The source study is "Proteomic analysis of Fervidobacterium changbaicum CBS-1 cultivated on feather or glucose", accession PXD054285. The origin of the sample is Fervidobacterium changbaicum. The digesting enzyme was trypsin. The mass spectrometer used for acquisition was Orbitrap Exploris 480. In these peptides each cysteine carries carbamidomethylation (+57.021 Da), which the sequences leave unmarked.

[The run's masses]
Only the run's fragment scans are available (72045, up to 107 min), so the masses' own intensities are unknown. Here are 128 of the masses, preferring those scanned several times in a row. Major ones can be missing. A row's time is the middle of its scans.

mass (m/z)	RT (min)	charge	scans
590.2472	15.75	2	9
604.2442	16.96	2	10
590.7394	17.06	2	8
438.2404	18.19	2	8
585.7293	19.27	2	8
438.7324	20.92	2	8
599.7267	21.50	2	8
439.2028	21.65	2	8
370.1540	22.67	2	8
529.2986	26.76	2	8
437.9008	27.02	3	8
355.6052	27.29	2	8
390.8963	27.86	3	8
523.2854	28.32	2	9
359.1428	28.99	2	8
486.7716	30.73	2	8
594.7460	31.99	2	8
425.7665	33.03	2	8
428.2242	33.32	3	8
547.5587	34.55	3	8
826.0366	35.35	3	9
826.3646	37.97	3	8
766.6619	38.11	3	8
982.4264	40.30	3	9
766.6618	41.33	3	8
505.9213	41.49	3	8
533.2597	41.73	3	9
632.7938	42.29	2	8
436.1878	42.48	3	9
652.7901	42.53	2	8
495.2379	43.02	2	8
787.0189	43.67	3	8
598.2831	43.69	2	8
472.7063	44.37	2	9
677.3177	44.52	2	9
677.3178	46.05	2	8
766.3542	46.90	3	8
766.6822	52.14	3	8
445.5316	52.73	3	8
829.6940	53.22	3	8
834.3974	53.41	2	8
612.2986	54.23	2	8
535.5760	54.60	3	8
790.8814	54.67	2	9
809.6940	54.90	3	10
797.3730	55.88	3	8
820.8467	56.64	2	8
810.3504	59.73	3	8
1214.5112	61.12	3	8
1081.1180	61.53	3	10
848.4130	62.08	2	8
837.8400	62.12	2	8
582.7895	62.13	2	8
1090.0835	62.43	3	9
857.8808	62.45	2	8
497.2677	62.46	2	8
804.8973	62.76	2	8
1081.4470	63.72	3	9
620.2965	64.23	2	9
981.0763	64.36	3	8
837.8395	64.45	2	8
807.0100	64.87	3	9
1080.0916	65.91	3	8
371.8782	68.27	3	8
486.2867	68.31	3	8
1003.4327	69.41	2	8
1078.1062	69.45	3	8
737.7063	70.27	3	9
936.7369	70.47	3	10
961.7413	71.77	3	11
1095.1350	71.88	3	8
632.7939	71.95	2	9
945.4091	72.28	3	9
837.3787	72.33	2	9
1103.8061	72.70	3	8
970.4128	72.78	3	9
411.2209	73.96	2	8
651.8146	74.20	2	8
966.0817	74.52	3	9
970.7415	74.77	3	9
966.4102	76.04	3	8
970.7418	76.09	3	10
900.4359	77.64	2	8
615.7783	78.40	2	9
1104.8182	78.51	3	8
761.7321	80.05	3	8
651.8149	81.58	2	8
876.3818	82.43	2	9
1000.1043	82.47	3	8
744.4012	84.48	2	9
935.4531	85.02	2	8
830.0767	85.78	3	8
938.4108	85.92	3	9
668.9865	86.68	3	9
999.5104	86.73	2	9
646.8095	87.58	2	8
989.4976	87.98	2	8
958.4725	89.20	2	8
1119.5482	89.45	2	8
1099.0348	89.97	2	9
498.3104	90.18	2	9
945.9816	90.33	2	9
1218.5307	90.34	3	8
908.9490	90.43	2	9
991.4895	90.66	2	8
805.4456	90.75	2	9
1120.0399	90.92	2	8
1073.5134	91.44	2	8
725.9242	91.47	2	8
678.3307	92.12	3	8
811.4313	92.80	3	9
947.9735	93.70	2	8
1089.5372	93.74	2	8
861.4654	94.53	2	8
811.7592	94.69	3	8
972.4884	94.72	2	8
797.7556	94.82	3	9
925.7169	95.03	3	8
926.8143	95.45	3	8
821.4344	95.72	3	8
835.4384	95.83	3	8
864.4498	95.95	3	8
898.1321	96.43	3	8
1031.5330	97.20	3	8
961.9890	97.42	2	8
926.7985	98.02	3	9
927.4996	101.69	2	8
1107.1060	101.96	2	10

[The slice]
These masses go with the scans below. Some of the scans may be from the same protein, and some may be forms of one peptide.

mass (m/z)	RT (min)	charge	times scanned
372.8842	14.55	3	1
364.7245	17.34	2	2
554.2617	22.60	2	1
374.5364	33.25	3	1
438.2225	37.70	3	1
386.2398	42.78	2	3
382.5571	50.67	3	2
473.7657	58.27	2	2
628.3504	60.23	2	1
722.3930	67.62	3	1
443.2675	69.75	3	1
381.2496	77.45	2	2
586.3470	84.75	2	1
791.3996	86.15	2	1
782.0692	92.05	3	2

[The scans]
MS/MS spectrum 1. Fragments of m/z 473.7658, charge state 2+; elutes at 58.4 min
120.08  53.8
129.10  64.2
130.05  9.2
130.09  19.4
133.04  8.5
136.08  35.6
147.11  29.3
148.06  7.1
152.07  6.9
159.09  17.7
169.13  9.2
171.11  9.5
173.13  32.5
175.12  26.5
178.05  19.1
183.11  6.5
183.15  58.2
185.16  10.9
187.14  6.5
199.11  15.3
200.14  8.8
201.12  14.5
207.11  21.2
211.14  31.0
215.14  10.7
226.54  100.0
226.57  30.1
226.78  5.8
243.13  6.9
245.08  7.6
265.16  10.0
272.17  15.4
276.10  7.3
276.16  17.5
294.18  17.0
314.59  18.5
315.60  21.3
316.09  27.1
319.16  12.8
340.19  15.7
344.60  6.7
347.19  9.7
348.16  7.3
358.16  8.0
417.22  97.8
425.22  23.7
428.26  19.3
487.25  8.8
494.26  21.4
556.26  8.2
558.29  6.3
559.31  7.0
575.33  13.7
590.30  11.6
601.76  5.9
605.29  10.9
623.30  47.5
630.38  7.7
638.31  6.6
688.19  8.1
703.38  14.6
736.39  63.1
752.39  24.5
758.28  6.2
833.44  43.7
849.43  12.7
Candidate: LPLEFAEK (0.99)
Assignments:
120.08 immonium F
129.10 y1-H2O
130.09 y1-NH3
147.11 y1
183.15 a2
211.14 b2
276.16 y2
340.19 int PLE
347.19 y3
417.22 y7^2
487.25 int PLEF
494.26 y4
558.29 int PLEFA
605.29 y5-H2O
623.30 y5
736.39 y6
833.44 y7

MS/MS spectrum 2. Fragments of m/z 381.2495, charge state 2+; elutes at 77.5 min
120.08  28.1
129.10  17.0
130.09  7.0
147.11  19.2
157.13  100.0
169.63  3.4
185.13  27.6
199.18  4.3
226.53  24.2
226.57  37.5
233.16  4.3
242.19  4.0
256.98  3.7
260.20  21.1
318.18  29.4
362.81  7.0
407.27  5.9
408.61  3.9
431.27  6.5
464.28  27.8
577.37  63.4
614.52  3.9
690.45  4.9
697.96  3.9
Candidate: ALLGFLK (0.99)
Assignments:
120.08 immonium F
129.10 y1-H2O
130.09 y1-NH3
147.11 y1
157.13 a2
185.13 b2
260.20 y2
318.18 int LGF
407.27 y3
464.28 y4
577.37 y5
690.45 y6

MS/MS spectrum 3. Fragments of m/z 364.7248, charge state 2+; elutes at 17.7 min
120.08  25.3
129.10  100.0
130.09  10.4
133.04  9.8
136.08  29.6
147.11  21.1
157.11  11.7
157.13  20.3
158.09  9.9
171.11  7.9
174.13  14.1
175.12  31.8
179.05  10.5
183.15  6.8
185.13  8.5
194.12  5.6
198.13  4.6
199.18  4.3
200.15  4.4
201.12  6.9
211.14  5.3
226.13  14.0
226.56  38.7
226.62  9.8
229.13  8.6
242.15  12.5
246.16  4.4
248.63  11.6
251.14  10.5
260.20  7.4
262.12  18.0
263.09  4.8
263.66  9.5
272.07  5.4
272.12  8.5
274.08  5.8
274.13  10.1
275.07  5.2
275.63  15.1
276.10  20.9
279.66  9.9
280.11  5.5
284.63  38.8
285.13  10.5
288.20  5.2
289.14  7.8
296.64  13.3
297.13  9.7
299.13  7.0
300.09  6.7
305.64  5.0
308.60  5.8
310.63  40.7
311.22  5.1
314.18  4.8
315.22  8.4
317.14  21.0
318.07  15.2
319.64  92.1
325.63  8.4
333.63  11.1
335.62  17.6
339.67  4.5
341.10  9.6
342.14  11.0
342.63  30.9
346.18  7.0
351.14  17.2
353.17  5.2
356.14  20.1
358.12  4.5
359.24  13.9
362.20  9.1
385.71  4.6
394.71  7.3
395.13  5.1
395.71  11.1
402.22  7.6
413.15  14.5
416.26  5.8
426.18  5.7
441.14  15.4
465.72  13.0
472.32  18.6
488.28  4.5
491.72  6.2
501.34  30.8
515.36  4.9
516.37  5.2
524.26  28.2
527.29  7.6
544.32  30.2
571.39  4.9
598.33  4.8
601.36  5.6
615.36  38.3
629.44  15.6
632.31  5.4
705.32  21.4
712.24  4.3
Candidate: none found

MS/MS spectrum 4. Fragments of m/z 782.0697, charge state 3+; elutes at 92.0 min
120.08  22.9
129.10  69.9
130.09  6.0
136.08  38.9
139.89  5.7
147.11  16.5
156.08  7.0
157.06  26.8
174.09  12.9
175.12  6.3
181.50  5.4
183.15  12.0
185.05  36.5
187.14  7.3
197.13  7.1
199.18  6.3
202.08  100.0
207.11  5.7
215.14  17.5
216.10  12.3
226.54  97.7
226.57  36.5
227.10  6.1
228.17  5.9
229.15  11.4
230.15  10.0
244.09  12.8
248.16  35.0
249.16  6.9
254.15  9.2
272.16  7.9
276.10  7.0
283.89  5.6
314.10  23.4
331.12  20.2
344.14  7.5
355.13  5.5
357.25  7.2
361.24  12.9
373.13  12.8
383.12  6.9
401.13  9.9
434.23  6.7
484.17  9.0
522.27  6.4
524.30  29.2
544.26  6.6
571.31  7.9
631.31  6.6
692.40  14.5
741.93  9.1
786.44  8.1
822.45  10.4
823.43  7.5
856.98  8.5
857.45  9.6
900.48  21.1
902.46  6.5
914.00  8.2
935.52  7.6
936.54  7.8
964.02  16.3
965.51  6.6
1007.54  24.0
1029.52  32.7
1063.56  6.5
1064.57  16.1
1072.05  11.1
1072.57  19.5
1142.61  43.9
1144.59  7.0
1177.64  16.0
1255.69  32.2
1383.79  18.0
Candidate: SNESTLDDVKIIENYVYITK (0.99)
Assignments:
129.10 y1-H2O
130.09 y1-NH3
136.08 immonium Y
147.11 y1
174.09 a2
185.05 b2-NH3
187.14 int TL-CO
197.13 int TL-H2O
202.08 b2
215.14 int TL
216.10 int NE-CO
228.17 int VK
230.15 y2-H2O
244.09 int NE
248.16 y2
314.10 b3-NH3
331.12 b3
344.14 int LDD
361.24 y3
401.13 b4-NH3
524.30 y4
692.40 y11^2
741.93 y12^2
786.44 y6
900.48 y7
964.02 y16^2
1007.54 y17^2
1029.52 y8
1063.56 y18-NH3^2
1072.05 y18^2
1142.61 y9
1255.69 y10
1383.79 y11

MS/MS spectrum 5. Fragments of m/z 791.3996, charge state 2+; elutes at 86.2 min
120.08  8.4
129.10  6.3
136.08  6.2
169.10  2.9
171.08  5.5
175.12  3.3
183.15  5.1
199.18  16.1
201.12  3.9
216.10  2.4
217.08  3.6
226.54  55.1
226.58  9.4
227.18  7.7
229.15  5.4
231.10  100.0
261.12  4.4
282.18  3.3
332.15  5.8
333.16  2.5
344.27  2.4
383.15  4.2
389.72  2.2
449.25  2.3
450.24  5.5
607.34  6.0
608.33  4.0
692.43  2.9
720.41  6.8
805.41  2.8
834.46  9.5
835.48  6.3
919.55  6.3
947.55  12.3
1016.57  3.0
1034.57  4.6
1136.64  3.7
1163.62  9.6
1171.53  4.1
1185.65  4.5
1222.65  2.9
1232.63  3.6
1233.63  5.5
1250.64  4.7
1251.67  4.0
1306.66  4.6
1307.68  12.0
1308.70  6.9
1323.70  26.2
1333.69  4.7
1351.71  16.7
Candidate: RFGFVLGGLSESTPD (0.99)
Assignments:
120.08 immonium F
201.12 int LS
217.08 int SE
231.10 y2
332.15 y3
607.34 b5
720.41 b6
834.46 b8
919.55 a9
947.55 b9
1016.57 b10-H2O
1034.57 b10
1163.62 b11
1222.65 a12
1232.63 b12-H2O
1233.63 b12-NH3
1250.64 b12
1323.70 a13
1333.69 b13-H2O
1351.71 b13

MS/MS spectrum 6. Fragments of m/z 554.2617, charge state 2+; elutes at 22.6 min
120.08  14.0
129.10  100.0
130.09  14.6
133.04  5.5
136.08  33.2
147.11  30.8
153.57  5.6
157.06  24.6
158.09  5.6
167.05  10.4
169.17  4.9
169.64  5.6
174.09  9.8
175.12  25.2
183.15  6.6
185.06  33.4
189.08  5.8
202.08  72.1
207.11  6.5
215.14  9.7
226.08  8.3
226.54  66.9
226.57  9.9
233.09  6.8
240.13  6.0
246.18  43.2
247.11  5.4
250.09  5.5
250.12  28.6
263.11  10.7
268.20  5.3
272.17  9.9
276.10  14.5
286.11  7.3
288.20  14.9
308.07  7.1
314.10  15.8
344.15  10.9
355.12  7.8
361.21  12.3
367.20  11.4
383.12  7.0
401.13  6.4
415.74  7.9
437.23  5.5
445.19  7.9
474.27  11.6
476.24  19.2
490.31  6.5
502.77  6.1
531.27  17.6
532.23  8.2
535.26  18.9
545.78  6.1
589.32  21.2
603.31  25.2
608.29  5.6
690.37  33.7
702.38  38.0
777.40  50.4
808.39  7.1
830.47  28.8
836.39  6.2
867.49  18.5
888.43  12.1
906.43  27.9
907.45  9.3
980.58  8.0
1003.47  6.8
Candidate: SNESTLDDVK (0.99)
Assignments:
129.10 y1-H2O
130.09 y1-NH3
147.11 y1
174.09 a2
185.06 b2-NH3
202.08 b2
246.18 y2
314.10 b3-NH3
344.15 int LDD
361.21 y3
401.13 b4-NH3
445.19 int TLDD
476.24 y4
589.32 y5
690.37 y6
777.40 y7
888.43 y8-H2O

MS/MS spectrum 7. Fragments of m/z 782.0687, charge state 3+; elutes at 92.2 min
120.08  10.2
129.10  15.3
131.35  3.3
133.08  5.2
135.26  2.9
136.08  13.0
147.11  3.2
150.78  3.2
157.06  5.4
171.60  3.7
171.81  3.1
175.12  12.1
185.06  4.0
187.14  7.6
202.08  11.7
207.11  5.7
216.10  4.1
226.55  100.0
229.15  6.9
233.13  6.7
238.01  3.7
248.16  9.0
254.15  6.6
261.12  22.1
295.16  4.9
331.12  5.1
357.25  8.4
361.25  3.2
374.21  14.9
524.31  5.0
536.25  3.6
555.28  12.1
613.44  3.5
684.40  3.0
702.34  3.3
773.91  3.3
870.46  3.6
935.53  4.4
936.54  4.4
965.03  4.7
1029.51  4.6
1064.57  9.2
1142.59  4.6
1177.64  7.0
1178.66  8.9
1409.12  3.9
Same precursor as scan 4 and at about the same time. The peaks in common include that scan's b2, b3, y1, y2, y3, y4, y8 and y9.
Candidate: SNESTLDDVKIIENYVYITK (0.90)
Assignments:
129.10 y1-H2O
136.08 immonium Y
147.11 y1
185.06 b2-NH3
202.08 b2
248.16 y2
254.15 y4-NH3^2
331.12 b3
361.25 y3
524.31 y4
536.25 b10-H2O^2
1029.51 y8
1142.59 y9

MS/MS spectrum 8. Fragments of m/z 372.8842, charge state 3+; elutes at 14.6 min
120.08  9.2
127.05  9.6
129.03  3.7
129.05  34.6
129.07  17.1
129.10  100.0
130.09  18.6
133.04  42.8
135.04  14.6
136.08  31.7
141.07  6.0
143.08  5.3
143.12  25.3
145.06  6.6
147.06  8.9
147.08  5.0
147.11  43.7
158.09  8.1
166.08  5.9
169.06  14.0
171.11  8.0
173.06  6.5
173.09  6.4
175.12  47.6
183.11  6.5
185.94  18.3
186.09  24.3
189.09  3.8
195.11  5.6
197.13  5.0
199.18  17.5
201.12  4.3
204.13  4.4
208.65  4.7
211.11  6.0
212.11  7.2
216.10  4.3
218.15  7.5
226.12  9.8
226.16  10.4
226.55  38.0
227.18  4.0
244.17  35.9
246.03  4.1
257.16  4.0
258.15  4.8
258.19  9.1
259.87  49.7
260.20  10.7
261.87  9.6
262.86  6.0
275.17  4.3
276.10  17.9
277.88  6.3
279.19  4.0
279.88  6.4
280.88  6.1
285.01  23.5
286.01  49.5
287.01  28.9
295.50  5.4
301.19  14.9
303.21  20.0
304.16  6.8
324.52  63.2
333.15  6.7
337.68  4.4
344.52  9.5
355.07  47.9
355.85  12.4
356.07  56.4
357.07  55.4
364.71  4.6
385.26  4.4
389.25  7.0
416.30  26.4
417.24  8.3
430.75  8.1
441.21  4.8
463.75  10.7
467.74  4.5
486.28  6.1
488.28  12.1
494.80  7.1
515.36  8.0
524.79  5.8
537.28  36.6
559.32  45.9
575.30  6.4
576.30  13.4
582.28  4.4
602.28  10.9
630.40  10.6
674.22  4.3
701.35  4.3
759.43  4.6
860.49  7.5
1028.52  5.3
Candidate: GAKTEDVLKR (0.90)
Assignments:
120.08 b3-H2O^2
129.07 b2
158.09 y1-NH3
175.12 y1
208.65 y3^2
257.16 b3
258.19 y4^2
303.21 y2
416.30 y3
430.75 y7^2
486.28 y8-NH3^2
494.80 y8^2
515.36 y4
602.28 b6
630.40 y5
701.35 b7
759.43 y6
860.49 y7

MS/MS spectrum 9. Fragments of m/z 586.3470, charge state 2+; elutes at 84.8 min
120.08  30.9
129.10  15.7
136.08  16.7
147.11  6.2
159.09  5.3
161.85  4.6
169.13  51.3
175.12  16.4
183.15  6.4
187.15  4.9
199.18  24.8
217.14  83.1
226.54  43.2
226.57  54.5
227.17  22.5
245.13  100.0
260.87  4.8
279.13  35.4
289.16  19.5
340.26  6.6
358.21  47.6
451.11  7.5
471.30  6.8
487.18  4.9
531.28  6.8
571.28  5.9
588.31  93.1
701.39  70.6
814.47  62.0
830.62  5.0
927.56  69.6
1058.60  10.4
Candidate: IMILIGLENR (0.99)
Assignments:
175.12 y1
199.18 int IL-CO
217.14 a2
227.17 int IL
245.13 b2
289.16 y2
340.26 int ILI
358.21 b3
471.30 b4
531.28 y4
571.28 y5-NH3
588.31 y5
701.39 y6
814.47 y7
927.56 y8
1058.60 y9

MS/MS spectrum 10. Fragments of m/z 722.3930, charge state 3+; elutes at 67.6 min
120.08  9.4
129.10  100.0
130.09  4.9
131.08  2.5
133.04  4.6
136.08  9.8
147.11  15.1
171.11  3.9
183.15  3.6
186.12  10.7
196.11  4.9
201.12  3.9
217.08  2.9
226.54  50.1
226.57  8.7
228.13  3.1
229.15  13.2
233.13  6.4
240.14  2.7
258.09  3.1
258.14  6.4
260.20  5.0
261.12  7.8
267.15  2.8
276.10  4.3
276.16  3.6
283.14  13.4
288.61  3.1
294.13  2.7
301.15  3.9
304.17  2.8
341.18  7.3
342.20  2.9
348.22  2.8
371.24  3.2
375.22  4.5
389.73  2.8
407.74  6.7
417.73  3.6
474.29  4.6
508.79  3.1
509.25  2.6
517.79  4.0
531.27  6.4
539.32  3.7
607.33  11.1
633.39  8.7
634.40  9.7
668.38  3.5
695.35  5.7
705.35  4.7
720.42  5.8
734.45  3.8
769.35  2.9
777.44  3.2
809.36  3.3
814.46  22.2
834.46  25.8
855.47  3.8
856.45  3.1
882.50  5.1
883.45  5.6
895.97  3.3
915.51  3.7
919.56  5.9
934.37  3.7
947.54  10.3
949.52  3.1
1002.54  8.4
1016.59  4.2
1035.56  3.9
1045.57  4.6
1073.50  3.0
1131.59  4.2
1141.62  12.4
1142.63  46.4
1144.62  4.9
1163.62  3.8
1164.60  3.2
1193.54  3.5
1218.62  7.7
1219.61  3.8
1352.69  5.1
Compared with scan 5, the neutral mass is about 583.37 Da heavier. Recurring here: scan 5's b5, b6, b8, b9 and b11. Moved by the same mass: scan 5's y2 to 814.46 (y7 here), y3 to 915.51 (y8 here).
Candidate: RFGFVLGGLSESTPDKVVEK (0.99)
Assignments:
120.08 immonium F
129.10 y1-H2O
130.09 y1-NH3
147.11 y1
228.13 int LGG
258.14 y2-H2O
276.16 y2
304.17 b5^2
341.18 int PDK
375.22 y3
407.74 y7^2
417.73 b8^2
474.29 y4
508.79 b10-H2O^2
517.79 b10^2
539.32 int PDKVV
607.33 b5
720.42 b6
777.44 b7
814.46 y7
834.46 b8
895.97 b17^2
915.51 y8
947.54 b9
1002.54 y9
1131.59 y10
1163.62 b11
1218.62 y11

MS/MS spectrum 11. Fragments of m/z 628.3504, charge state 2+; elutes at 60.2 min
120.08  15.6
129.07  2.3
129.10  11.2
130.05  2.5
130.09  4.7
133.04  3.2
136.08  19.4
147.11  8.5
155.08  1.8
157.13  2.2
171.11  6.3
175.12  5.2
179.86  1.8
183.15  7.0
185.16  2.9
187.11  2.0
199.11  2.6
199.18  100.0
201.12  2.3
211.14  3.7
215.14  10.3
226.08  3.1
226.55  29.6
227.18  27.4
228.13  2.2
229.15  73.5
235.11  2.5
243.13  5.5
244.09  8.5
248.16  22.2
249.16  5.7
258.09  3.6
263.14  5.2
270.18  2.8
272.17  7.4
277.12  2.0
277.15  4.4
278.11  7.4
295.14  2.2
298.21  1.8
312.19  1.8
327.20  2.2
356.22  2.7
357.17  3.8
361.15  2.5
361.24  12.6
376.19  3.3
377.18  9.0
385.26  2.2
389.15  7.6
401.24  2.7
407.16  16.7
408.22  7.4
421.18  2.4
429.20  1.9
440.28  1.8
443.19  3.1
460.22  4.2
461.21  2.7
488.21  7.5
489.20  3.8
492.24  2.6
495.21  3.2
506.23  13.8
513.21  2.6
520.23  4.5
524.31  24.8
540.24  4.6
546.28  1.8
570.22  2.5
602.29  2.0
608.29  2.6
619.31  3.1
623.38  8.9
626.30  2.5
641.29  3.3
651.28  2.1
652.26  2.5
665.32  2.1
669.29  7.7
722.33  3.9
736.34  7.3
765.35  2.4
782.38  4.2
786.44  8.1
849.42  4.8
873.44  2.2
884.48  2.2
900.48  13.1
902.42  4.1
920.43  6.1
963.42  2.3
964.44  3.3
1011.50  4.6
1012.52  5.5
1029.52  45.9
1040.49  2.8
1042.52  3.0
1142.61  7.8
Relative to scan 7, the neutral mass is about 1088.50 Da lighter. Recurring here: that scan's y1, y2, y3, y4, y8 and y9.
Candidate: IIENYVYITK (0.99)
Assignments:
129.10 y1-H2O
130.09 y1-NH3
136.08 immonium Y
147.11 y1
199.18 a2
215.14 int IT
226.08 int EN-H2O
227.18 b2
243.13 int IE
244.09 int EN
248.16 y2
249.16 int YI-CO
263.14 int YV
277.15 int YI
278.11 int NY
312.19 y5^2
356.22 b3
357.17 int IEN
361.24 y3
377.18 int NYV
389.15 int ENY-H2O
407.16 int ENY
506.23 int ENYV
524.31 y4
540.24 int NYVY
623.38 y5
786.44 y6
900.48 y7
1029.52 y8
1142.61 y9

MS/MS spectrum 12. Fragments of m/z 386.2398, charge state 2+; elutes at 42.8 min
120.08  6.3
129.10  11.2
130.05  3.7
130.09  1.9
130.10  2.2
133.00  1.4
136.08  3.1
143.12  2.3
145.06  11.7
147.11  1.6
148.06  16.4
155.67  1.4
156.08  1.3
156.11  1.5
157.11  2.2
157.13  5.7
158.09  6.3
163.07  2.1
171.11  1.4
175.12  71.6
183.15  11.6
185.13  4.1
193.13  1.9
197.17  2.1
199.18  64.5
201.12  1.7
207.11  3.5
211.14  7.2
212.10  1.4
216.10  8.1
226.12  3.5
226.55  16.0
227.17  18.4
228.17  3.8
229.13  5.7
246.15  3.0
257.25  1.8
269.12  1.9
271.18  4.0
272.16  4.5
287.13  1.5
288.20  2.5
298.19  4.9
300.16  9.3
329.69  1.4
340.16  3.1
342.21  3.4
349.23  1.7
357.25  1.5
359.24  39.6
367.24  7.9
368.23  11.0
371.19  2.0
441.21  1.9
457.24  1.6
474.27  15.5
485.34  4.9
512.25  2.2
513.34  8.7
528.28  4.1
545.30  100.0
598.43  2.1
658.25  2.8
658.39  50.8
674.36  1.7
Candidate: ILADLAR (0.99)
Assignments:
157.11 y1-H2O
157.13 int LA-CO
158.09 y1-NH3
175.12 y1
185.13 int LA
199.18 a2
227.17 b2
229.13 y2-NH3
246.15 y2
300.16 int LAD
342.21 y3-NH3
359.24 y3
371.19 int ADLA
457.24 y4-NH3
474.27 y4
528.28 y5-NH3
545.30 y5
658.39 y6

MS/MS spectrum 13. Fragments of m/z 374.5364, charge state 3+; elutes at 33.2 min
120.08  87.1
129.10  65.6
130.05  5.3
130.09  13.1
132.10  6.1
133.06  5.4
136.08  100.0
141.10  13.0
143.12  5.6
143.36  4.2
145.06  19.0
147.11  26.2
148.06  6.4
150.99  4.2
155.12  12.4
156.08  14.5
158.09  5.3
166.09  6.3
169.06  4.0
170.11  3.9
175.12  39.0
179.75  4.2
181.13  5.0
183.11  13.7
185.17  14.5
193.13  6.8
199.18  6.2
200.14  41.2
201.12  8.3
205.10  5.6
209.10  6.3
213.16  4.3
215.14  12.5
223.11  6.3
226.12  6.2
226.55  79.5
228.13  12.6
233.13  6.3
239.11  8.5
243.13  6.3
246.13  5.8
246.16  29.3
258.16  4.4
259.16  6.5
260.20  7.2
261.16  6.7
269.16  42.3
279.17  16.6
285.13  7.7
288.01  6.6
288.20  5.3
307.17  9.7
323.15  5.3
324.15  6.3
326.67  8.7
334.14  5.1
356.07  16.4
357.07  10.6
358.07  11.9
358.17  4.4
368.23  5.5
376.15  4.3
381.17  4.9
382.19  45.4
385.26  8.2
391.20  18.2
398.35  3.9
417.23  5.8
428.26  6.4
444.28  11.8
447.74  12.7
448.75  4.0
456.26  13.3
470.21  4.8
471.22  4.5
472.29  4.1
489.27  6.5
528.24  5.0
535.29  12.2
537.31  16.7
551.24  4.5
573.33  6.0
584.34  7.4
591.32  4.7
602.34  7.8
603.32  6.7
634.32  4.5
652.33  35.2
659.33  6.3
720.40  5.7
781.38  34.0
Candidate: NLIEDYKAR (0.99)
Assignments:
136.08 immonium Y
158.09 y1-NH3
175.12 y1
200.14 a2
228.13 b2
246.16 y2
269.16 y4^2
326.67 y5^2
382.19 y6-H2O^2
391.20 y6^2
447.74 y7^2
537.31 y4
652.33 y5
781.38 y6

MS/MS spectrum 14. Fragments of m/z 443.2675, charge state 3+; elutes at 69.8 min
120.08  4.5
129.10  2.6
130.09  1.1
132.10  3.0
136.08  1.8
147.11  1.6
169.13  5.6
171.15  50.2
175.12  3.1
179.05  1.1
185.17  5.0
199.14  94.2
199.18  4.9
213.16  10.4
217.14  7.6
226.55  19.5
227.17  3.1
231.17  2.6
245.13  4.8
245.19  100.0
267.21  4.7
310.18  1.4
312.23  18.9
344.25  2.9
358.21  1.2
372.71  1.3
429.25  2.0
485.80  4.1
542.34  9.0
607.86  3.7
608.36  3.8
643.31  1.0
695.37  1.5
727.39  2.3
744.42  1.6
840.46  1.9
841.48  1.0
Compared with scan 9, this peptide measures about 156.10 Da heavier. Recurring here: scan 9's b2, b3 and y1. Moved by the same mass: that scan's y5 to 744.42 (y6 here).
Candidate: IMILIGLENRR (0.90)
Assignments:
175.12 y1
217.14 a2
245.13 b2
358.21 b3
372.71 y6^2
429.25 y7^2
485.80 y8^2
542.34 y9^2
607.86 y10^2
608.36 y10^2 13C
727.39 y6-NH3
744.42 y6
840.46 y7-NH3

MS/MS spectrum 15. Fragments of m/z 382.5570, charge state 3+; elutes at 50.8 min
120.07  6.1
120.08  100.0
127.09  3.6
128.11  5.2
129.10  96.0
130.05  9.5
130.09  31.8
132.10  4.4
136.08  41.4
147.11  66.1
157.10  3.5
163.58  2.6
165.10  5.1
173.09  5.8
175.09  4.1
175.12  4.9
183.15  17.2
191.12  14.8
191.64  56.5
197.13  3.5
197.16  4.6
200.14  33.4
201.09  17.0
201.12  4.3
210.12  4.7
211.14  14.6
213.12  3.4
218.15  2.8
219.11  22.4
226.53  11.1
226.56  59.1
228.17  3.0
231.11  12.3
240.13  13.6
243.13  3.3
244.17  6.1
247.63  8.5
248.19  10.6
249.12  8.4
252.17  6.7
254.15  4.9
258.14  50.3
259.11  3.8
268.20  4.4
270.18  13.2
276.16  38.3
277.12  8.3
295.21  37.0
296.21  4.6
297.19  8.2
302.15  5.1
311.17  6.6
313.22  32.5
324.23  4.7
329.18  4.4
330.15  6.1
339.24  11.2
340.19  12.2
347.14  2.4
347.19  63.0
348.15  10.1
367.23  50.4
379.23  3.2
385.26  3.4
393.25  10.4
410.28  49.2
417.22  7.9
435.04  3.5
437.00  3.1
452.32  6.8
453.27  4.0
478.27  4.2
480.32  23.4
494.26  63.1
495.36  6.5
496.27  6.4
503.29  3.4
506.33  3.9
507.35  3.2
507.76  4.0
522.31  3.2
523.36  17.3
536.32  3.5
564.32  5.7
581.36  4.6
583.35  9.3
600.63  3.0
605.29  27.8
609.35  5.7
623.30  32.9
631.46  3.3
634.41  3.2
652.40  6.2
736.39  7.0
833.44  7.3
Relative to scan 1, the neutral mass is about 199.13 Da heavier. The peaks in common include that scan's y1, y2, y3, y4, y5, y6, y7 and y7^2. Shifted by that mass: scan 1's b2 to 410.28 (b4 here).
Candidate: AKLPLEFAEK (0.99)
Assignments:
120.08 immonium F
129.10 y1-H2O
130.09 y1-NH3
147.11 y1
173.09 int AE-CO
183.15 int LP-CO
191.12 int FA-CO
197.13 b4-NH3^2
200.14 b2
201.09 int AE
211.14 int LP
219.11 int FA
243.13 int LE
247.63 y4^2
249.12 int EF-CO
258.14 y2-H2O
259.11 int EF-H2O
276.16 y2
277.12 int EF
295.21 b3-H2O
313.22 b3
324.23 int LPL
329.18 y3-H2O
330.15 int EFA-H2O
339.24 int KLP
340.19 int PLE
347.19 y3
348.15 int EFA
393.25 b4-NH3
410.28 b4
417.22 y7^2
452.32 int KLPL
453.27 int LPLE
494.26 y4
506.33 b5-NH3
523.36 b5
605.29 y5-H2O
623.30 y5
652.40 b6
736.39 y6
833.44 y7

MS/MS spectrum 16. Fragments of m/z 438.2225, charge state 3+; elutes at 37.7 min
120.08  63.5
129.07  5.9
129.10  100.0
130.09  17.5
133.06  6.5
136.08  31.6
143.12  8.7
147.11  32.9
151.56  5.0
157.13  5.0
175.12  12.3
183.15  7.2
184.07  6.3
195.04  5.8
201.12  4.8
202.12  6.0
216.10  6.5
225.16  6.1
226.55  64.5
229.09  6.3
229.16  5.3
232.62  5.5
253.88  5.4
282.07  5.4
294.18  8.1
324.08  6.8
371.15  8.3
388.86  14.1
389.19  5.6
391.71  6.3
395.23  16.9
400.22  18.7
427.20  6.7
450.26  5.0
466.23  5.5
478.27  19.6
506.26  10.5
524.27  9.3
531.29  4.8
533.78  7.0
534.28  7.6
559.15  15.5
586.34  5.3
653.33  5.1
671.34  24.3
Candidate: NNEGVKFETFK (0.99)
Assignments:
120.08 immonium F
129.10 y1-H2O
130.09 y1-NH3
147.11 y1
229.09 b2
294.18 y2
391.71 y6-NH3^2
395.23 y3
400.22 y6^2
478.27 y8^2
506.26 y4-H2O
524.27 y4
533.78 y9-H2O^2
534.28 y9-NH3^2
653.33 y5-H2O
671.34 y5

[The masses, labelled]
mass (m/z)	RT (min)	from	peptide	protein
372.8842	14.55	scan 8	GAKTEDVLKR	glyS
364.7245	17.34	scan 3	unlabelled	-
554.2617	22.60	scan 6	SNESTLDDVK	glyS
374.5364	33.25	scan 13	NLIEDYKAR	Rrf2 family transcriptional regulator (A0ABX5QV47)
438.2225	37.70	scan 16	NNEGVKFETFK	glyS
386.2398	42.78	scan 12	ILADLAR	Rrf2 family transcriptional regulator (A0ABX5QV47)
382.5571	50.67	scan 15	AKLPLEFAEK	Rrf2 family transcriptional regulator (A0ABX5QV47)
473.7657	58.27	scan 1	LPLEFAEK	Rrf2 family transcriptional regulator (A0ABX5QV47)
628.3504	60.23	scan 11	IIENYVYITK	glyS
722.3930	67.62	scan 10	RFGFVLGGLSESTPDKVVEK	glyS
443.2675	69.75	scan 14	IMILIGLENRR	Rrf2 family transcriptional regulator (A0ABX5QV47)
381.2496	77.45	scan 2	ALLGFLK	glyS
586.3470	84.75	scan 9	IMILIGLENR	Rrf2 family transcriptional regulator (A0ABX5QV47)
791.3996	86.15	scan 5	RFGFVLGGLSESTPD	glyS
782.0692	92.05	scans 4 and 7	SNESTLDDVKIIENYVYITK	glyS

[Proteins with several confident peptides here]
- Scans 1, 9, 12, 13, 14 and 15: 6 peptides of Rrf2 family transcriptional regulator (CBS1_07860, A0ABX5QV47). These scans cover residues 9-19, 31-47 and 126-134 of its 137 residues.
- Scans 2, 4, 5, 6, 7, 8, 10, 11 and 16: 8 peptides of Glycine--tRNA ligase beta subunit (glyS, A0ABX5QR21). These scans cover residues 34-44, 51-70, 88-114 and 118-127 of its 673 residues.